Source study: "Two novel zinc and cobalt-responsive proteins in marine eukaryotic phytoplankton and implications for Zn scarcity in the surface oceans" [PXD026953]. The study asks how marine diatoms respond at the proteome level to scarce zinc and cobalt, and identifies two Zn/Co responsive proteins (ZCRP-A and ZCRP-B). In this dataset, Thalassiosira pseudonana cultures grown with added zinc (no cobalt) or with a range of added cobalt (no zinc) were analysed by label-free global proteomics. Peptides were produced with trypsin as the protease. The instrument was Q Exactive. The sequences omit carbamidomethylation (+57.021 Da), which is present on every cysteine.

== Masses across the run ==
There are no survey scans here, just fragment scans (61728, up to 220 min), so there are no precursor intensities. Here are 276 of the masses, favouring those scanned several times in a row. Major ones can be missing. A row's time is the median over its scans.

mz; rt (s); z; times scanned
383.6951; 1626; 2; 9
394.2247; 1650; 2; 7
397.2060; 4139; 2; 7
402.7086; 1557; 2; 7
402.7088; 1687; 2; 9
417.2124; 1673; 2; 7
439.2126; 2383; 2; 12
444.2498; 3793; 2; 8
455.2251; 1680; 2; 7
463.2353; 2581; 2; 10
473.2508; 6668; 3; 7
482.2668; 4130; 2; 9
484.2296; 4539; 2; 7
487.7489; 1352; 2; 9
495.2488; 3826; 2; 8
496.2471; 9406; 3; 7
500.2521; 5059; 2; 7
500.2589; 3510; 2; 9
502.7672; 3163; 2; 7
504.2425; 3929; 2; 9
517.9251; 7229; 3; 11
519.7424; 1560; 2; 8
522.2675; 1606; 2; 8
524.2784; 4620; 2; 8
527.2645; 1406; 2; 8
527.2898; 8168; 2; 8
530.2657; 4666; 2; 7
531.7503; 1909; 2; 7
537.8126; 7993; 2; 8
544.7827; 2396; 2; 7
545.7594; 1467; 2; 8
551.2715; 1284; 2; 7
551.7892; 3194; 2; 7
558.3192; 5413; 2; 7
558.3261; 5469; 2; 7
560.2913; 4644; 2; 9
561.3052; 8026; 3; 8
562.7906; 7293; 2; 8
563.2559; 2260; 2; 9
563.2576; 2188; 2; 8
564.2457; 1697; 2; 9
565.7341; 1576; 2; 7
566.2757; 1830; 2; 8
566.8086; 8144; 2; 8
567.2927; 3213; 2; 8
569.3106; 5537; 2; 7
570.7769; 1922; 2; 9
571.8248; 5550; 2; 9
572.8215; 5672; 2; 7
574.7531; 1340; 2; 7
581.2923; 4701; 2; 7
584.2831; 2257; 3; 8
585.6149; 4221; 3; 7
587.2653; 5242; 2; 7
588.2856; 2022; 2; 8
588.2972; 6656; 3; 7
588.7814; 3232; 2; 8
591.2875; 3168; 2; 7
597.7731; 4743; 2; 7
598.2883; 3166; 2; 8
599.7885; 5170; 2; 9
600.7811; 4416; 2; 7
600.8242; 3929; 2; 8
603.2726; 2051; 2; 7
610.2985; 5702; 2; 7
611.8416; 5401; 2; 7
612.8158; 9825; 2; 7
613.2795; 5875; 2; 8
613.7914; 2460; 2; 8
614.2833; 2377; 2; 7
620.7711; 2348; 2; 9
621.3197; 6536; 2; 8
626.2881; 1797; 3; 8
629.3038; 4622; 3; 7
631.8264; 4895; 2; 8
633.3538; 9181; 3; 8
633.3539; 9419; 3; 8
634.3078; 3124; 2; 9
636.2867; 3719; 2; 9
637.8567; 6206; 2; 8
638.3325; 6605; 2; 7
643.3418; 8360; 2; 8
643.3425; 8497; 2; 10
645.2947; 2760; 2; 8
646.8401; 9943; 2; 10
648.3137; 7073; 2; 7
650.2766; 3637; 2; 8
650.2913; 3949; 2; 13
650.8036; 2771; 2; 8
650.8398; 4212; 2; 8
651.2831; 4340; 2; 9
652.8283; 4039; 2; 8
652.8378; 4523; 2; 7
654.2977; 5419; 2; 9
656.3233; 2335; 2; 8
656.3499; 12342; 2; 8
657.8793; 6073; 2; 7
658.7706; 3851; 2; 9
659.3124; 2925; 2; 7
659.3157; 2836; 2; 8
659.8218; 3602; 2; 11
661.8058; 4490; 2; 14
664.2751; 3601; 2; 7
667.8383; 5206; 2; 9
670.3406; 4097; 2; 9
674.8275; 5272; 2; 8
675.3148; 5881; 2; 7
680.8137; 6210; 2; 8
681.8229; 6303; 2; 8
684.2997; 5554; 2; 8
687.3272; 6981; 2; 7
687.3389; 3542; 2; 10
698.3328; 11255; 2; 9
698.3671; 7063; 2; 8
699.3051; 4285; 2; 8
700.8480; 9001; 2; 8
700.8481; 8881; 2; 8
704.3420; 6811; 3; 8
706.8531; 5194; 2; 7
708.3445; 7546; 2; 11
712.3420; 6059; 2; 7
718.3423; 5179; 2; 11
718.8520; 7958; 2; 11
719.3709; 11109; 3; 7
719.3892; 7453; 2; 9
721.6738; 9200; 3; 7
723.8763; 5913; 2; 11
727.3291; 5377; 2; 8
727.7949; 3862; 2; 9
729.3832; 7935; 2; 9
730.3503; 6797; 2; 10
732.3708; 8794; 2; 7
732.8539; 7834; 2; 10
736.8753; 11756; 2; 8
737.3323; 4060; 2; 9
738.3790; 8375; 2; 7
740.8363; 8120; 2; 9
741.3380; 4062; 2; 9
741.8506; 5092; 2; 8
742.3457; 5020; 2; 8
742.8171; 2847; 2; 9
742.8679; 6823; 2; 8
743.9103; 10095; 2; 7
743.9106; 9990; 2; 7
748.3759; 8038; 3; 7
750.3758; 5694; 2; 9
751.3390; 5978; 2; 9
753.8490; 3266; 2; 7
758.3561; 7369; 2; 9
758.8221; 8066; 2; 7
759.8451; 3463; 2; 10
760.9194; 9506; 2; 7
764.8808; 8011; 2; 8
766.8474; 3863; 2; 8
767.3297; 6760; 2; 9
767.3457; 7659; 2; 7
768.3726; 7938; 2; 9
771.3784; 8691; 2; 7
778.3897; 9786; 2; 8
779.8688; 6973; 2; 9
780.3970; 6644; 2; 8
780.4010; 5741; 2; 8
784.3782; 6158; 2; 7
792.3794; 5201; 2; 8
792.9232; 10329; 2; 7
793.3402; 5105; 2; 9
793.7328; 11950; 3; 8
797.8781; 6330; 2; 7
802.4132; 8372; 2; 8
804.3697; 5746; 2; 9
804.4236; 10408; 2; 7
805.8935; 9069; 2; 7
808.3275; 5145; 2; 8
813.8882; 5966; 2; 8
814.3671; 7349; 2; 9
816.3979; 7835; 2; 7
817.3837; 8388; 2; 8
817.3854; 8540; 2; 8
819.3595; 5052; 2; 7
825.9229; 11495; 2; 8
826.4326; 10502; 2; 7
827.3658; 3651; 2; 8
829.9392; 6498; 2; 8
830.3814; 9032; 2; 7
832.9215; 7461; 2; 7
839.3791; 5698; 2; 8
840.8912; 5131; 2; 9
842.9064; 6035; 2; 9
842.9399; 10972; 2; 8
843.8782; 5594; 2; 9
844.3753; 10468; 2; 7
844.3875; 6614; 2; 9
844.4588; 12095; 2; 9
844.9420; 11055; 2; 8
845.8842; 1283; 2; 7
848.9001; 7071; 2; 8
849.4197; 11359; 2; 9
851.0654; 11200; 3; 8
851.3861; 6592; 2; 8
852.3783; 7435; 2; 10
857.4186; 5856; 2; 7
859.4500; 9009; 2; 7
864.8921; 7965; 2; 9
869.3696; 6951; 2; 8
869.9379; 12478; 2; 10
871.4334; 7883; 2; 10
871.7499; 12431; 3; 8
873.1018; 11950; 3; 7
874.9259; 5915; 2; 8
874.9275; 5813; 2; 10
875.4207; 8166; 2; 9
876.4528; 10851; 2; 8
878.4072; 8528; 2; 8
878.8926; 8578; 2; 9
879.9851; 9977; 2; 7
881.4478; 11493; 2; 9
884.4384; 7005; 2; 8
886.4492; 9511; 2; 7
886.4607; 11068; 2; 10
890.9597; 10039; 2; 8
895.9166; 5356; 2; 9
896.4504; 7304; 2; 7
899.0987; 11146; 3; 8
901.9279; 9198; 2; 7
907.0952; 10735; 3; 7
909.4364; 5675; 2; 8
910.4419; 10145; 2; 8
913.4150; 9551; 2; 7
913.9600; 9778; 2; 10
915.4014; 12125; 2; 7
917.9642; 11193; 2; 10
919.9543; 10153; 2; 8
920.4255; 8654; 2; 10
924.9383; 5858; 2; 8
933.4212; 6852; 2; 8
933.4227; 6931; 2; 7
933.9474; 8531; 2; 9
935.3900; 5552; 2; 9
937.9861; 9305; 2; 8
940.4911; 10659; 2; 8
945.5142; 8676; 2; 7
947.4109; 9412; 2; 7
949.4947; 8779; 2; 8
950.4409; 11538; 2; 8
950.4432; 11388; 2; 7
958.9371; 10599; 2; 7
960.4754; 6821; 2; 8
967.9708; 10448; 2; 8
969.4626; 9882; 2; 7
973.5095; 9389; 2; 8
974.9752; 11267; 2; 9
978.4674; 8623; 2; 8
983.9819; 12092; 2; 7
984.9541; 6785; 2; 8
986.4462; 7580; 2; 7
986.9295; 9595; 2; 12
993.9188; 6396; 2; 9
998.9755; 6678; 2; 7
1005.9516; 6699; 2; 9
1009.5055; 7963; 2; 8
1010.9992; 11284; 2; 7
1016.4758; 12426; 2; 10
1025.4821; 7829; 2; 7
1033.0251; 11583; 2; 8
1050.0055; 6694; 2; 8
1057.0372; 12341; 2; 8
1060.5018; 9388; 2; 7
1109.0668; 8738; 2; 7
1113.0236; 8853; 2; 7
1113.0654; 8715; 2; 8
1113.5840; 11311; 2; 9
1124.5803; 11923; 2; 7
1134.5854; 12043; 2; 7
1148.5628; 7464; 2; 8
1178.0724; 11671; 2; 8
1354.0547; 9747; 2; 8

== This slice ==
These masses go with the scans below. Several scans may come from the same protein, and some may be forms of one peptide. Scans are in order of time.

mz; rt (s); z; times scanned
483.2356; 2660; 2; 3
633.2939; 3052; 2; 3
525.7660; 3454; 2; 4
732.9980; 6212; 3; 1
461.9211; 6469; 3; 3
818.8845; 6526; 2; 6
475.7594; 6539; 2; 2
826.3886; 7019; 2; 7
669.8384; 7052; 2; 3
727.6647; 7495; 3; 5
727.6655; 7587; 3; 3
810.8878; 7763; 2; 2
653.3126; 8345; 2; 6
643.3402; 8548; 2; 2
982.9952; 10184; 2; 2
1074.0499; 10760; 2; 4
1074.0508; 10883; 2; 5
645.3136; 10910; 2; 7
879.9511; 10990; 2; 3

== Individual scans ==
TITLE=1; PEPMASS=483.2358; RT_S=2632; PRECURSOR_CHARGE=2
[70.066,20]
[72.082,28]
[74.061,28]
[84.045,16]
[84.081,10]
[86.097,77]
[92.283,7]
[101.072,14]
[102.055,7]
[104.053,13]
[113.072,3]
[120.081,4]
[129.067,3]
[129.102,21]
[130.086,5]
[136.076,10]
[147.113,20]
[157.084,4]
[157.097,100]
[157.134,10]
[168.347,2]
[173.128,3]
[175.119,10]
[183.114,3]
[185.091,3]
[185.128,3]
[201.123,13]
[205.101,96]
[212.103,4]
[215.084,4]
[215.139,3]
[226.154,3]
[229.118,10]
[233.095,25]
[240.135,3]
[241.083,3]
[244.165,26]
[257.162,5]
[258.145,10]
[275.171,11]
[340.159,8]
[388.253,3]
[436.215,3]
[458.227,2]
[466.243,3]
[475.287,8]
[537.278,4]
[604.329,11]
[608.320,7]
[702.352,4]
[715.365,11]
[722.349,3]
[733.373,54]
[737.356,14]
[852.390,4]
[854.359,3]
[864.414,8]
Rank 1: TMEESLQK 99%
From: Carbamoyl phosphate synthase arginine-specific large chain (THAPSDRAFT_40323, B8BZG0, Thalassiosira pseudonana)
Labelled peaks: a(1) = 74.061, immonium E-H2O = 84.045, immonium K-NH3 = 84.081, immonium L/I = 86.097, immonium Q = 101.072, immonium E = 102.055, immonium M = 104.053, y(1)-H2O = 129.102, y(1)-NH3 = 130.086, y(1) = 147.113, internal-SL-CO = 173.128, internal-SL-H2O = 183.114, internal-SL = 201.123, a(2) = 205.101, b(2)-H2O = 215.084, b(2) = 233.095, y(2)-H2O = 257.162, y(2)-NH3 = 258.145, y(2) = 275.171, y(3) = 388.253, internal-ESLQ = 458.227, y(4) = 475.287, y(5) = 604.329, y(6)-H2O = 715.365, y(6) = 733.373, y(7) = 864.414

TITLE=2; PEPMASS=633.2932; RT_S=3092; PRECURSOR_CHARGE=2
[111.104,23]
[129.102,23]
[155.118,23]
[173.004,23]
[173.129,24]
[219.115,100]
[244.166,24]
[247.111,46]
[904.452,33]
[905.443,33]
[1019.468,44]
Rank 1: M(+15.99)VDPSNAGYAPK 90%
From: Carbamoyl phosphate synthase arginine-specific large chain (THAPSDRAFT_40323, B8BZG0, Thalassiosira pseudonana)
Labelled peaks: y(1)-H2O = 129.102, a(2) = 219.115, y(2) = 244.166, b(2) = 247.111, y(9) = 904.452, y(10) = 1019.468

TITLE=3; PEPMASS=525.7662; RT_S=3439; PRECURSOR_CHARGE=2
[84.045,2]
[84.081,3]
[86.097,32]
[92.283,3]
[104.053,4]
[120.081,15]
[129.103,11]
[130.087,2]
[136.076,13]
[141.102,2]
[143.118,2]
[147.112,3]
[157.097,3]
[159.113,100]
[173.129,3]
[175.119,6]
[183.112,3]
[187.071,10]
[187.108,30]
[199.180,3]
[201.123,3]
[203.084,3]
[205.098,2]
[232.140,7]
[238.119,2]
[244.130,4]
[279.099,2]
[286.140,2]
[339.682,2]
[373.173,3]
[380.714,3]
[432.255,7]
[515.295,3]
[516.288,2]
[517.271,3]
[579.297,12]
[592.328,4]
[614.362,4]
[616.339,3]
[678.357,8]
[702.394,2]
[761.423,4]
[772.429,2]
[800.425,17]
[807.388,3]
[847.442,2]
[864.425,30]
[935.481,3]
Rank 1: SVGEVM(+15.99)SIGR 99%
From: Carbamoyl phosphate synthase arginine-specific large chain (THAPSDRAFT_40323, B8BZG0, Thalassiosira pseudonana)
Labelled peaks: immonium E-H2O = 84.045, immonium L/I = 86.097, immonium M = 104.053, internal-VG-CO = 129.103, internal-VG = 157.097, a(2) = 159.113, internal-SI-CO = 173.129, y(1) = 175.119, internal-SI-H2O = 183.112, internal-GE = 187.071, b(2) = 187.108, internal-SI = 201.123, y(2) = 232.140, b(3) = 244.130, internal-VGE = 286.140, y(6)^2 = 339.682, b(4) = 373.173, y(4) = 432.255, y(5)-CH4SO = 515.295, y(5) = 579.297, y(6)-CH4SO = 614.362, y(6) = 678.357, y(8)-CH4SO = 800.425, y(7) = 807.388, y(8) = 864.425

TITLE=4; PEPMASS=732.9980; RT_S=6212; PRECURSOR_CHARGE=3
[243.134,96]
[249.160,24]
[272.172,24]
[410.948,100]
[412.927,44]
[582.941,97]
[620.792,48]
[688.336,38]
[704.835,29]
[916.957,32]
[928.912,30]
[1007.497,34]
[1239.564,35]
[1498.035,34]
Rank 1: IEVDM(+15.99)DAPAPTSWHNPNMR 55% / something unlisted 45%
From: Carbamoyl phosphate synthase arginine-specific large chain (THAPSDRAFT_40323, B8BZG0, Thalassiosira pseudonana), if the peptide is right
Labelled peaks: b(2) = 243.134, y(10) = 1239.564

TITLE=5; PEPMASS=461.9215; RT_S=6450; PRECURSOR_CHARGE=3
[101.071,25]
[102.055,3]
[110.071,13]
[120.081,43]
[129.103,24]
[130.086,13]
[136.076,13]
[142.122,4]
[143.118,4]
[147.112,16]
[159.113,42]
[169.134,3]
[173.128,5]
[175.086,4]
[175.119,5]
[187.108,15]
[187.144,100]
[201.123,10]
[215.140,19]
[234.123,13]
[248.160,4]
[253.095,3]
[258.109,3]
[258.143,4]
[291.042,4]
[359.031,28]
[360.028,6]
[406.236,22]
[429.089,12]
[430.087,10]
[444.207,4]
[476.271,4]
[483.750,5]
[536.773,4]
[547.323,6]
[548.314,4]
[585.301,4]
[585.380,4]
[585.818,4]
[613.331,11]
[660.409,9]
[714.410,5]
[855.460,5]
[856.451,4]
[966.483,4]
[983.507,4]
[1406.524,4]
Rank 1: TLSVQEIHDITK 99%
From: Carbamoyl phosphate synthase arginine-specific large chain (THAPSDRAFT_40323, B8BZG0, Thalassiosira pseudonana)
Labelled peaks: immonium Q = 101.071, immonium E = 102.055, immonium H = 110.071, y(1)-H2O = 129.103, y(1)-NH3 = 130.086, y(1) = 147.112, a(2) = 187.144, b(2) = 215.140, y(2) = 248.160, internal-SVQE = 444.207, y(4) = 476.271, y(8)-NH3^2 = 483.750, y(10)^2 = 585.301, y(5) = 613.331, y(7) = 855.460, y(8)-NH3 = 966.483, y(8) = 983.507

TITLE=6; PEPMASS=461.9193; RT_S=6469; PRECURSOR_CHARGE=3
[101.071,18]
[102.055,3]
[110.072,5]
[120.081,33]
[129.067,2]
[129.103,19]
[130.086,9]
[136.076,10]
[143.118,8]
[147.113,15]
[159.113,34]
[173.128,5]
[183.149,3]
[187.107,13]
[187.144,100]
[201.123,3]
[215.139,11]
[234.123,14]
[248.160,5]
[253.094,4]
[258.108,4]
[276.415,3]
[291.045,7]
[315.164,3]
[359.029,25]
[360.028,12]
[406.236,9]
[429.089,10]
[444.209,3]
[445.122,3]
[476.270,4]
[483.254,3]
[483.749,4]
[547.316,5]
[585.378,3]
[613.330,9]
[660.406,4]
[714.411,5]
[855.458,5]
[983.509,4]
The same precursor as scan 5 and at about the same time. The peaks in common include scan 5's b(2), y(1), y(2), y(4), y(5), y(7) and y(8).
Rank 1: TLSVQEIHDITK 99%
From: Carbamoyl phosphate synthase arginine-specific large chain (THAPSDRAFT_40323, B8BZG0, Thalassiosira pseudonana)
Labelled peaks: immonium Q = 101.071, immonium E = 102.055, immonium H = 110.072, y(1)-H2O = 129.103, y(1)-NH3 = 130.086, y(1) = 147.113, a(2) = 187.144, b(2) = 215.139, y(2) = 248.160, internal-SVQ = 315.164, internal-SVQE = 444.209, y(4) = 476.270, y(8)-H2O^2 = 483.254, y(8)-NH3^2 = 483.749, y(5) = 613.330, y(7) = 855.458, y(8) = 983.509

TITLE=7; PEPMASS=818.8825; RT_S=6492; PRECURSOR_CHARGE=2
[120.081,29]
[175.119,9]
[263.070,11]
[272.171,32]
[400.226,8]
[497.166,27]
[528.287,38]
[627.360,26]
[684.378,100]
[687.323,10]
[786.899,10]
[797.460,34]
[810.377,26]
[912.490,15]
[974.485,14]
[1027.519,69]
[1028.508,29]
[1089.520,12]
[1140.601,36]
Rank 1: FSDM(+15.99)IDDIGVQQPR 99%
From: Carbamoyl phosphate synthase arginine-specific large chain (THAPSDRAFT_40323, B8BZG0, Thalassiosira pseudonana)
Labelled peaks: immonium F = 120.081, y(1) = 175.119, internal-DM(+15.99) = 263.070, y(2) = 272.171, y(3) = 400.226, b(4) = 497.166, y(4) = 528.287, y(5) = 627.360, y(6) = 684.378, y(7) = 797.460, parent-NH3^2 = 810.377, y(8) = 912.490, y(9) = 1027.519, y(10) = 1140.601

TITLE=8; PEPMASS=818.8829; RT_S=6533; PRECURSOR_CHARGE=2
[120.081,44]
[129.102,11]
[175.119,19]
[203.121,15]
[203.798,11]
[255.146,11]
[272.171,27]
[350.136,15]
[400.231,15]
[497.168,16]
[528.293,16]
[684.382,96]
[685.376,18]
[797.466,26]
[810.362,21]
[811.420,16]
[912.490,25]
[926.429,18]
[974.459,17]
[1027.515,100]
The same precursor as scan 7. Recurring here: that scan's y(1), y(2), y(3), y(4), y(6), y(7), y(8) and y(9).
Rank 1: FSDM(+15.99)IDDIGVQQPR 99%
From: Carbamoyl phosphate synthase arginine-specific large chain (THAPSDRAFT_40323, B8BZG0, Thalassiosira pseudonana)
Labelled peaks: immonium F = 120.081, y(1) = 175.119, y(2)-NH3 = 255.146, y(2) = 272.171, b(3) = 350.136, y(3) = 400.231, b(4) = 497.168, y(4) = 528.293, y(6) = 684.382, y(7) = 797.466, parent-NH3^2 = 810.362, y(8) = 912.490, y(9) = 1027.515

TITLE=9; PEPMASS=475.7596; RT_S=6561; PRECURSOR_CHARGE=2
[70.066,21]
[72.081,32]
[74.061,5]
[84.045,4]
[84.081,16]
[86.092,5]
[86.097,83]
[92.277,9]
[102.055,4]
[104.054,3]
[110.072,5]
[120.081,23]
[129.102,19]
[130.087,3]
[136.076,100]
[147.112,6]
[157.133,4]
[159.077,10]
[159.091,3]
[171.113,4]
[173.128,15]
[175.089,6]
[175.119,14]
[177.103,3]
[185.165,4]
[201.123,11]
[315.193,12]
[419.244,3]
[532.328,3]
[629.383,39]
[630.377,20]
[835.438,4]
Rank 1: TGYPLMIR 99%
From: Carbamoyl phosphate synthase arginine-specific large chain (THAPSDRAFT_40323, B8BZG0, Thalassiosira pseudonana)
Labelled peaks: immonium P = 70.066, a(1) = 74.061, immonium L/I = 86.097, immonium M = 104.054, immonium Y = 136.076, b(2) = 159.077, y(1) = 175.119, y(5)^2 = 315.193, y(3) = 419.244, y(4) = 532.328, y(5) = 629.383

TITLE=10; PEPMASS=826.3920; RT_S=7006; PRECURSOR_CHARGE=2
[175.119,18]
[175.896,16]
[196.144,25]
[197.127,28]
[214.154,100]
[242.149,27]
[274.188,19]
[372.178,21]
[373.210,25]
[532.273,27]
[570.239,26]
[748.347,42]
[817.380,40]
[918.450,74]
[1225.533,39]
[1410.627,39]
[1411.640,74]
Rank 1: QIANCFGITDEEVR 99%
From: Carbamoyl phosphate synthase arginine-specific large chain (THAPSDRAFT_40323, B8BZG0, Thalassiosira pseudonana)
Labelled peaks: y(1) = 175.119, a(2) = 214.154, b(2) = 242.149, y(2) = 274.188, y(4) = 532.273, b(5)-NH3 = 570.239, y(6) = 748.347, parent-H2O^2 = 817.380, y(8) = 918.450, y(12) = 1410.627

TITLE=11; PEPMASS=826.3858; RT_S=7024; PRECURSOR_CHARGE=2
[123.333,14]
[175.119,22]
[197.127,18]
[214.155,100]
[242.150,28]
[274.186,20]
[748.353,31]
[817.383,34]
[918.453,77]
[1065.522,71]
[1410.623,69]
The same precursor as scan 10 and at about the same time. The peaks in common include scan 10's b(2), y(1), y(2), y(6), y(8) and y(12).
Rank 1: QIANCFGITDEEVR 90%
From: Carbamoyl phosphate synthase arginine-specific large chain (THAPSDRAFT_40323, B8BZG0, Thalassiosira pseudonana)
Labelled peaks: y(1) = 175.119, a(2) = 214.155, b(2) = 242.150, y(2) = 274.186, y(6) = 748.353, parent-H2O^2 = 817.383, y(8) = 918.453, y(9) = 1065.522, y(12) = 1410.623

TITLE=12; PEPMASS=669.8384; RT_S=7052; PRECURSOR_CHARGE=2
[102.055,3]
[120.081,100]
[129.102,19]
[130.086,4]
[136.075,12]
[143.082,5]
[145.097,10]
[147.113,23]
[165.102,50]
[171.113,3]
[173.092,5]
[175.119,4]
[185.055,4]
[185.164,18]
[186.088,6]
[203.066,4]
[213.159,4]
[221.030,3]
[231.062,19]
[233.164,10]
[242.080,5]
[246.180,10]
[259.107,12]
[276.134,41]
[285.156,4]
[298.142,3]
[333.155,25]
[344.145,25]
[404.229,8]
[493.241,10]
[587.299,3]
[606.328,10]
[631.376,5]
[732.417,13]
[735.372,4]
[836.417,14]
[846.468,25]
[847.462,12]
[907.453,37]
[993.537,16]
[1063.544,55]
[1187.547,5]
Rank 1: FQGVATEIGSAMK 99%
From: Carbamoyl phosphate synthase arginine-specific large chain (THAPSDRAFT_40323, B8BZG0, Thalassiosira pseudonana)
Labelled peaks: immonium E = 102.055, immonium F = 120.081, y(1)-H2O = 129.102, y(1)-NH3 = 130.086, internal-AT-CO = 145.097, y(1) = 147.113, internal-VA = 171.113, internal-AT = 173.092, internal-QG = 186.088, b(2)-NH3 = 259.107, b(2) = 276.134, internal-QGV = 285.156, b(3) = 333.155, y(5) = 493.241, y(12)-H2O^2 = 587.299, y(6) = 606.328, y(7) = 735.372, y(8) = 836.417, y(9) = 907.453, y(11) = 1063.544
Further peaks fit a co-eluting peptide: DDLFNTNASIVK, charge 2, m/z 668.84; its peaks: b(2) = 231.062, y(2) = 246.180, b(3) = 344.145, y(6) = 631.376, y(8) = 846.468, y(9) = 993.537

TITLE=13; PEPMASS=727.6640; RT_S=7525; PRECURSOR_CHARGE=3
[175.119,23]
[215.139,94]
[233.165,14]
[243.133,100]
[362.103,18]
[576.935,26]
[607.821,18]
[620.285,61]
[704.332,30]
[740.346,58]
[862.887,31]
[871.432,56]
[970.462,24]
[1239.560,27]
Rank 1: IEVDMDAPAPTSWHNPNMR 90%
From: Carbamoyl phosphate synthase arginine-specific large chain (THAPSDRAFT_40323, B8BZG0, Thalassiosira pseudonana)
Labelled peaks: y(1) = 175.119, a(2) = 215.139, b(2) = 243.133, internal-DMD = 362.103, y(10)^2 = 620.285, y(12)^2 = 704.332, y(15)^2 = 862.887, y(10) = 1239.560

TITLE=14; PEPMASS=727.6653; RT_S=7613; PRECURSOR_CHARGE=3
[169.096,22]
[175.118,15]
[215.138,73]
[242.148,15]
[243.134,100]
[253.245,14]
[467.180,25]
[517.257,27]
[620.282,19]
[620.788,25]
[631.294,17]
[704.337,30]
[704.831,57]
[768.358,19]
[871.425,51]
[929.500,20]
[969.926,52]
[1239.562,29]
Same precursor as scan 13. Shared peaks include that scan's b(2), y(1), y(10), y(10)^2 and y(12)^2.
Rank 1: IEVDMDAPAPTSWHNPNMR 90%
From: Carbamoyl phosphate synthase arginine-specific large chain (THAPSDRAFT_40323, B8BZG0, Thalassiosira pseudonana)
Labelled peaks: internal-AP = 169.096, y(1) = 175.118, a(2) = 215.138, b(2) = 243.134, y(4) = 517.257, y(10)^2 = 620.282, y(10)^2 iso1 = 620.788, y(5) = 631.294, y(12)^2 = 704.337, y(6) = 768.358, y(17)^2 = 969.926, y(10) = 1239.562

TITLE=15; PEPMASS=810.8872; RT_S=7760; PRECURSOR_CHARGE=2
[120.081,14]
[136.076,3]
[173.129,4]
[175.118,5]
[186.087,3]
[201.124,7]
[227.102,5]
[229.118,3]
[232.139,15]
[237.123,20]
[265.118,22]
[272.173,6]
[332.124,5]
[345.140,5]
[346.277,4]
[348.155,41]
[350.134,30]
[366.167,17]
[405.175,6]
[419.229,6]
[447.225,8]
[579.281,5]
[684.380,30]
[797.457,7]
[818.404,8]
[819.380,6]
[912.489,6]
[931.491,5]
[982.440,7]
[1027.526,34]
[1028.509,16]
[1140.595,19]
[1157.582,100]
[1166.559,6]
Relative to scan 7, the neutral mass is about 15.99 Da lighter. The peaks in common include scan 7's y(1), y(2), y(6), y(7), y(8), y(9) and y(10).
Rank 1: FSDMIDDIGVQQPR 99%
From: Carbamoyl phosphate synthase arginine-specific large chain (THAPSDRAFT_40323, B8BZG0, Thalassiosira pseudonana)
Labelled peaks: immonium F = 120.081, y(1) = 175.118, y(2) = 272.173, b(3)-H2O = 332.124, b(3) = 350.134, y(6) = 684.380, y(7) = 797.457, y(8) = 912.489, y(9) = 1027.526, y(10) = 1140.595

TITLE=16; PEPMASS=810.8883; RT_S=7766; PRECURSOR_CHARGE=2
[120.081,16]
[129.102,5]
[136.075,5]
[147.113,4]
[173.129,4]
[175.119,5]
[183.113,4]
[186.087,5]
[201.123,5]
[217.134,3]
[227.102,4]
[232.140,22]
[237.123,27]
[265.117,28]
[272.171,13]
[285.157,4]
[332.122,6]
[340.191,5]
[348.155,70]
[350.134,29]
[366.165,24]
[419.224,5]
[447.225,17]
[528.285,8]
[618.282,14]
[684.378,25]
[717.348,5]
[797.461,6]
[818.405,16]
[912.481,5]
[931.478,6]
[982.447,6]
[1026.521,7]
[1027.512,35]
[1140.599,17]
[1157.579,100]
The same precursor as scan 15 and at about the same time. Recurring here: scan 15's b(3), y(1), y(2), y(6), y(7), y(8), y(9) and y(10).
Rank 1: FSDMIDDIGVQQPR 99%
From: Carbamoyl phosphate synthase arginine-specific large chain (THAPSDRAFT_40323, B8BZG0, Thalassiosira pseudonana)
Labelled peaks: immonium F = 120.081, y(1) = 175.119, y(2) = 272.171, internal-GVQ = 285.157, b(3)-H2O = 332.122, b(3) = 350.134, y(4) = 528.285, y(6) = 684.378, y(7) = 797.461, y(8) = 912.481, y(9) = 1027.512, y(10) = 1140.599
Further peaks fit a co-eluting peptide: TYTVPELTVGDVDGR, charge 2, m/z 811.40; its peaks: y(2) = 232.140, b(2) = 265.117, b(3) = 366.165, y(6) = 618.282, y(7) = 717.348, y(9) = 931.478, y(11) = 1157.579

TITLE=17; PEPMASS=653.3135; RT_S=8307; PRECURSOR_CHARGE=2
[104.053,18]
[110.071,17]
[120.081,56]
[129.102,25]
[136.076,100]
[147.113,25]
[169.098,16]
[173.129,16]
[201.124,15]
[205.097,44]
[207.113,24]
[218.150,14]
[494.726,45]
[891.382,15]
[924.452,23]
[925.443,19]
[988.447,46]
Rank 1: FGLPAM(+15.99)FESYK 90%
From: Carbamoyl phosphate synthase arginine-specific large chain (THAPSDRAFT_40323, B8BZG0, Thalassiosira pseudonana)
Labelled peaks: immonium M = 104.053, immonium F = 120.081, y(1)-H2O = 129.102, immonium Y = 136.076, y(1) = 147.113, internal-PA = 169.098, b(2) = 205.097, y(8)^2 = 494.726, y(8)-CH4SO = 924.452, y(8) = 988.447

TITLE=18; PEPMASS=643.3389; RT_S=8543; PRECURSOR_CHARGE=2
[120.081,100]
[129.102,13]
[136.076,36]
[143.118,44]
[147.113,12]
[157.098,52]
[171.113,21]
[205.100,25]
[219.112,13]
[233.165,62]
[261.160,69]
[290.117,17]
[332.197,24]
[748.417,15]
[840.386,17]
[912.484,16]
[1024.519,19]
Rank 1: IFAIAQAMYEK at M+1 85% / something unlisted 15%
From: Carbamoyl phosphate synthase arginine-specific large chain (THAPSDRAFT_40323, B8BZG0, Thalassiosira pseudonana)
Labelled peaks: immonium F = 120.081, y(1)-H2O = 129.102, immonium Y = 136.076, y(1) = 147.113, internal-FA = 219.112, a(2) = 233.165, b(2) = 261.160, b(3) = 332.197, y(7) = 840.386, y(9) = 1024.519

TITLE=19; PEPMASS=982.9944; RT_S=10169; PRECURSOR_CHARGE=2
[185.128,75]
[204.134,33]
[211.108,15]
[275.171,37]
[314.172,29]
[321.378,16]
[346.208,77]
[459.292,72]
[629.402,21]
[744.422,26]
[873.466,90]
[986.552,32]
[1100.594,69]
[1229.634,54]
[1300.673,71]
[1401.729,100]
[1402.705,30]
Rank 1: IAESYTAENIEDAVIAAGK 99%
From: Carbamoyl phosphate synthase arginine-specific large chain (THAPSDRAFT_40323, B8BZG0, Thalassiosira pseudonana)
Labelled peaks: b(2) = 185.128, y(2) = 204.134, y(3) = 275.171, b(3) = 314.172, y(4) = 346.208, y(5) = 459.292, y(7) = 629.402, y(8) = 744.422, y(9) = 873.466, y(10) = 986.552, y(11) = 1100.594, y(12) = 1229.634, y(13) = 1300.673, y(14) = 1401.729

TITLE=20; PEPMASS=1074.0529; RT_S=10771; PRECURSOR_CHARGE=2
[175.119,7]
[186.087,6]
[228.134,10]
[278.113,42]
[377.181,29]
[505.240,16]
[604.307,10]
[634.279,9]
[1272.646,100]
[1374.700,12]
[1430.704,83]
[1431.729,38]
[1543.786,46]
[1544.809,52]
Rank 1: YNVQVLGTPIESVINTEDR 90%
From: Carbamoyl phosphate synthase arginine-specific large chain (THAPSDRAFT_40323, B8BZG0, Thalassiosira pseudonana)
Labelled peaks: y(1) = 175.119, internal-VQ = 228.134, b(2) = 278.113, b(3) = 377.181, b(4) = 505.240, b(5) = 604.307, y(5) = 634.279, y(11) = 1272.646, y(13) = 1430.704, y(14) = 1543.786

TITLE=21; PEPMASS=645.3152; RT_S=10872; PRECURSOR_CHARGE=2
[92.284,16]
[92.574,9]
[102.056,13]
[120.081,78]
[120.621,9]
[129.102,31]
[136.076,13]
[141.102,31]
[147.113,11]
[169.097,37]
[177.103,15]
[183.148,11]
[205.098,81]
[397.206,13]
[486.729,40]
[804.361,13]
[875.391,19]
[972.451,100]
Compared with scan 17, this peptide measures about 16.00 Da lighter. Shared peaks include scan 17's b(2) and y(1). Shifted by that mass, divided by the ion's charge: scan 17's y(8) to 972.451, y(8)^2 to 486.729.
Rank 1: FGLPAMFESYK 99%
From: Carbamoyl phosphate synthase arginine-specific large chain (THAPSDRAFT_40323, B8BZG0, Thalassiosira pseudonana)
Labelled peaks: immonium E = 102.056, immonium F = 120.081, y(1)-H2O = 129.102, immonium Y = 136.076, internal-PA-CO = 141.102, y(1) = 147.113, internal-PA = 169.097, a(2) = 177.103, b(2) = 205.098, y(3) = 397.206, y(8)^2 = 486.729, y(6) = 804.361, y(7) = 875.391, y(8) = 972.451

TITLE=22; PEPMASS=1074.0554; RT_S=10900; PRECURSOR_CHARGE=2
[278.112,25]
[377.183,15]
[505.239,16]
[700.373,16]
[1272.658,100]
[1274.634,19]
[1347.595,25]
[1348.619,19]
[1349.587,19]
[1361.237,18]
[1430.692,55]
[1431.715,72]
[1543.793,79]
The same precursor as scan 20, but 2 min later. Recurring here: that scan's b(2), b(3), b(4), y(11), y(13) and y(14).
Rank 1: YNVQVLGTPIESVINTEDR 90%
From: Carbamoyl phosphate synthase arginine-specific large chain (THAPSDRAFT_40323, B8BZG0, Thalassiosira pseudonana)
Labelled peaks: b(2) = 278.112, b(3) = 377.183, b(4) = 505.239, b(6)-NH3 = 700.373, y(11) = 1272.658, y(13) = 1430.692, y(14) = 1543.793

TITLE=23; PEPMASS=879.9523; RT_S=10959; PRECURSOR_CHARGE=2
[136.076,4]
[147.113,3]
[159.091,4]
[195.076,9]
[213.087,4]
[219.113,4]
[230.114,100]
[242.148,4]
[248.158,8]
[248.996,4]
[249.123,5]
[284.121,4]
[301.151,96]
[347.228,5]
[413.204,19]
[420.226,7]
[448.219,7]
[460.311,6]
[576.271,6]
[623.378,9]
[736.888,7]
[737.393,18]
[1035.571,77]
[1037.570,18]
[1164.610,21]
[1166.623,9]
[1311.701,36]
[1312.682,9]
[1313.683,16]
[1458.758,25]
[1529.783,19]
Rank 1: TQAFFEPSLDYIVTK 99%
From: Carbamoyl phosphate synthase arginine-specific large chain (THAPSDRAFT_40323, B8BZG0, Thalassiosira pseudonana)
Labelled peaks: immonium Y = 136.076, y(1) = 147.113, b(2)-NH3 = 213.087, internal-AF = 219.113, b(2) = 230.114, y(2) = 248.158, b(3)-NH3 = 284.121, b(3) = 301.151, y(3) = 347.228, internal-PSLD = 413.204, a(4) = 420.226, b(4) = 448.219, y(4) = 460.311, y(5) = 623.378, y(9) = 1035.571, y(10) = 1164.610, y(11) = 1311.701, y(12) = 1458.758, y(13) = 1529.783

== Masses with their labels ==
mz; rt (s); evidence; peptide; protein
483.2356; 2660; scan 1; TMEESLQK; Carbamoyl phosphate synthase arginine-specific large chain (B8BZG0)
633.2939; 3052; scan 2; M(+15.99)VDPSNAGYAPK; Carbamoyl phosphate synthase arginine-specific large chain (B8BZG0)
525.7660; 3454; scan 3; SVGEVM(+15.99)SIGR; Carbamoyl phosphate synthase arginine-specific large chain (B8BZG0)
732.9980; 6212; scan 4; IEVDM(+15.99)DAPAPTSWHNPNMR (uncertain); Carbamoyl phosphate synthase arginine-specific large chain (B8BZG0), if the peptide is right
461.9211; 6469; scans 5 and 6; TLSVQEIHDITK; Carbamoyl phosphate synthase arginine-specific large chain (B8BZG0)
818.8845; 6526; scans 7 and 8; FSDM(+15.99)IDDIGVQQPR; Carbamoyl phosphate synthase arginine-specific large chain (B8BZG0)
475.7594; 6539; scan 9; TGYPLMIR; Carbamoyl phosphate synthase arginine-specific large chain (B8BZG0)
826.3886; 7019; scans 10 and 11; QIANCFGITDEEVR; Carbamoyl phosphate synthase arginine-specific large chain (B8BZG0)
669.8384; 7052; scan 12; FQGVATEIGSAMK; Carbamoyl phosphate synthase arginine-specific large chain (B8BZG0)
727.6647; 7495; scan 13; IEVDMDAPAPTSWHNPNMR; Carbamoyl phosphate synthase arginine-specific large chain (B8BZG0)
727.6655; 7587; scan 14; IEVDMDAPAPTSWHNPNMR; Carbamoyl phosphate synthase arginine-specific large chain (B8BZG0)
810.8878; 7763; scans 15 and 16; FSDMIDDIGVQQPR; Carbamoyl phosphate synthase arginine-specific large chain (B8BZG0)
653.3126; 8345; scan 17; FGLPAM(+15.99)FESYK; Carbamoyl phosphate synthase arginine-specific large chain (B8BZG0)
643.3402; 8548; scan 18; IFAIAQAMYEK at M+1; Carbamoyl phosphate synthase arginine-specific large chain (B8BZG0)
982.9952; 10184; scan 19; IAESYTAENIEDAVIAAGK; Carbamoyl phosphate synthase arginine-specific large chain (B8BZG0)
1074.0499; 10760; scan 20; YNVQVLGTPIESVINTEDR; Carbamoyl phosphate synthase arginine-specific large chain (B8BZG0)
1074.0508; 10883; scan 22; YNVQVLGTPIESVINTEDR; Carbamoyl phosphate synthase arginine-specific large chain (B8BZG0)
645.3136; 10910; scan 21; FGLPAMFESYK; Carbamoyl phosphate synthase arginine-specific large chain (B8BZG0)
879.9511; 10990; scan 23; TQAFFEPSLDYIVTK; Carbamoyl phosphate synthase arginine-specific large chain (B8BZG0)

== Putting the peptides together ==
- Scans 1, 2, 3, 5, 6, 7, 8, 9, 10, 11, 12, 13, 14, 15, 16, 17, 18, 19, 20, 21, 22 and 23: 14 peptides of Carbamoyl phosphate synthase arginine-specific large chain (THAPSDRAFT_40323, B8BZG0, Thalassiosira pseudonana). These scans cover residues 85-95, 153-171, 507-525, 539-565, 736-750, 759-789, 793-804, 824-846, 890-903 and 1066-1079 of its 1485 residues. Scan 4 may belong here too.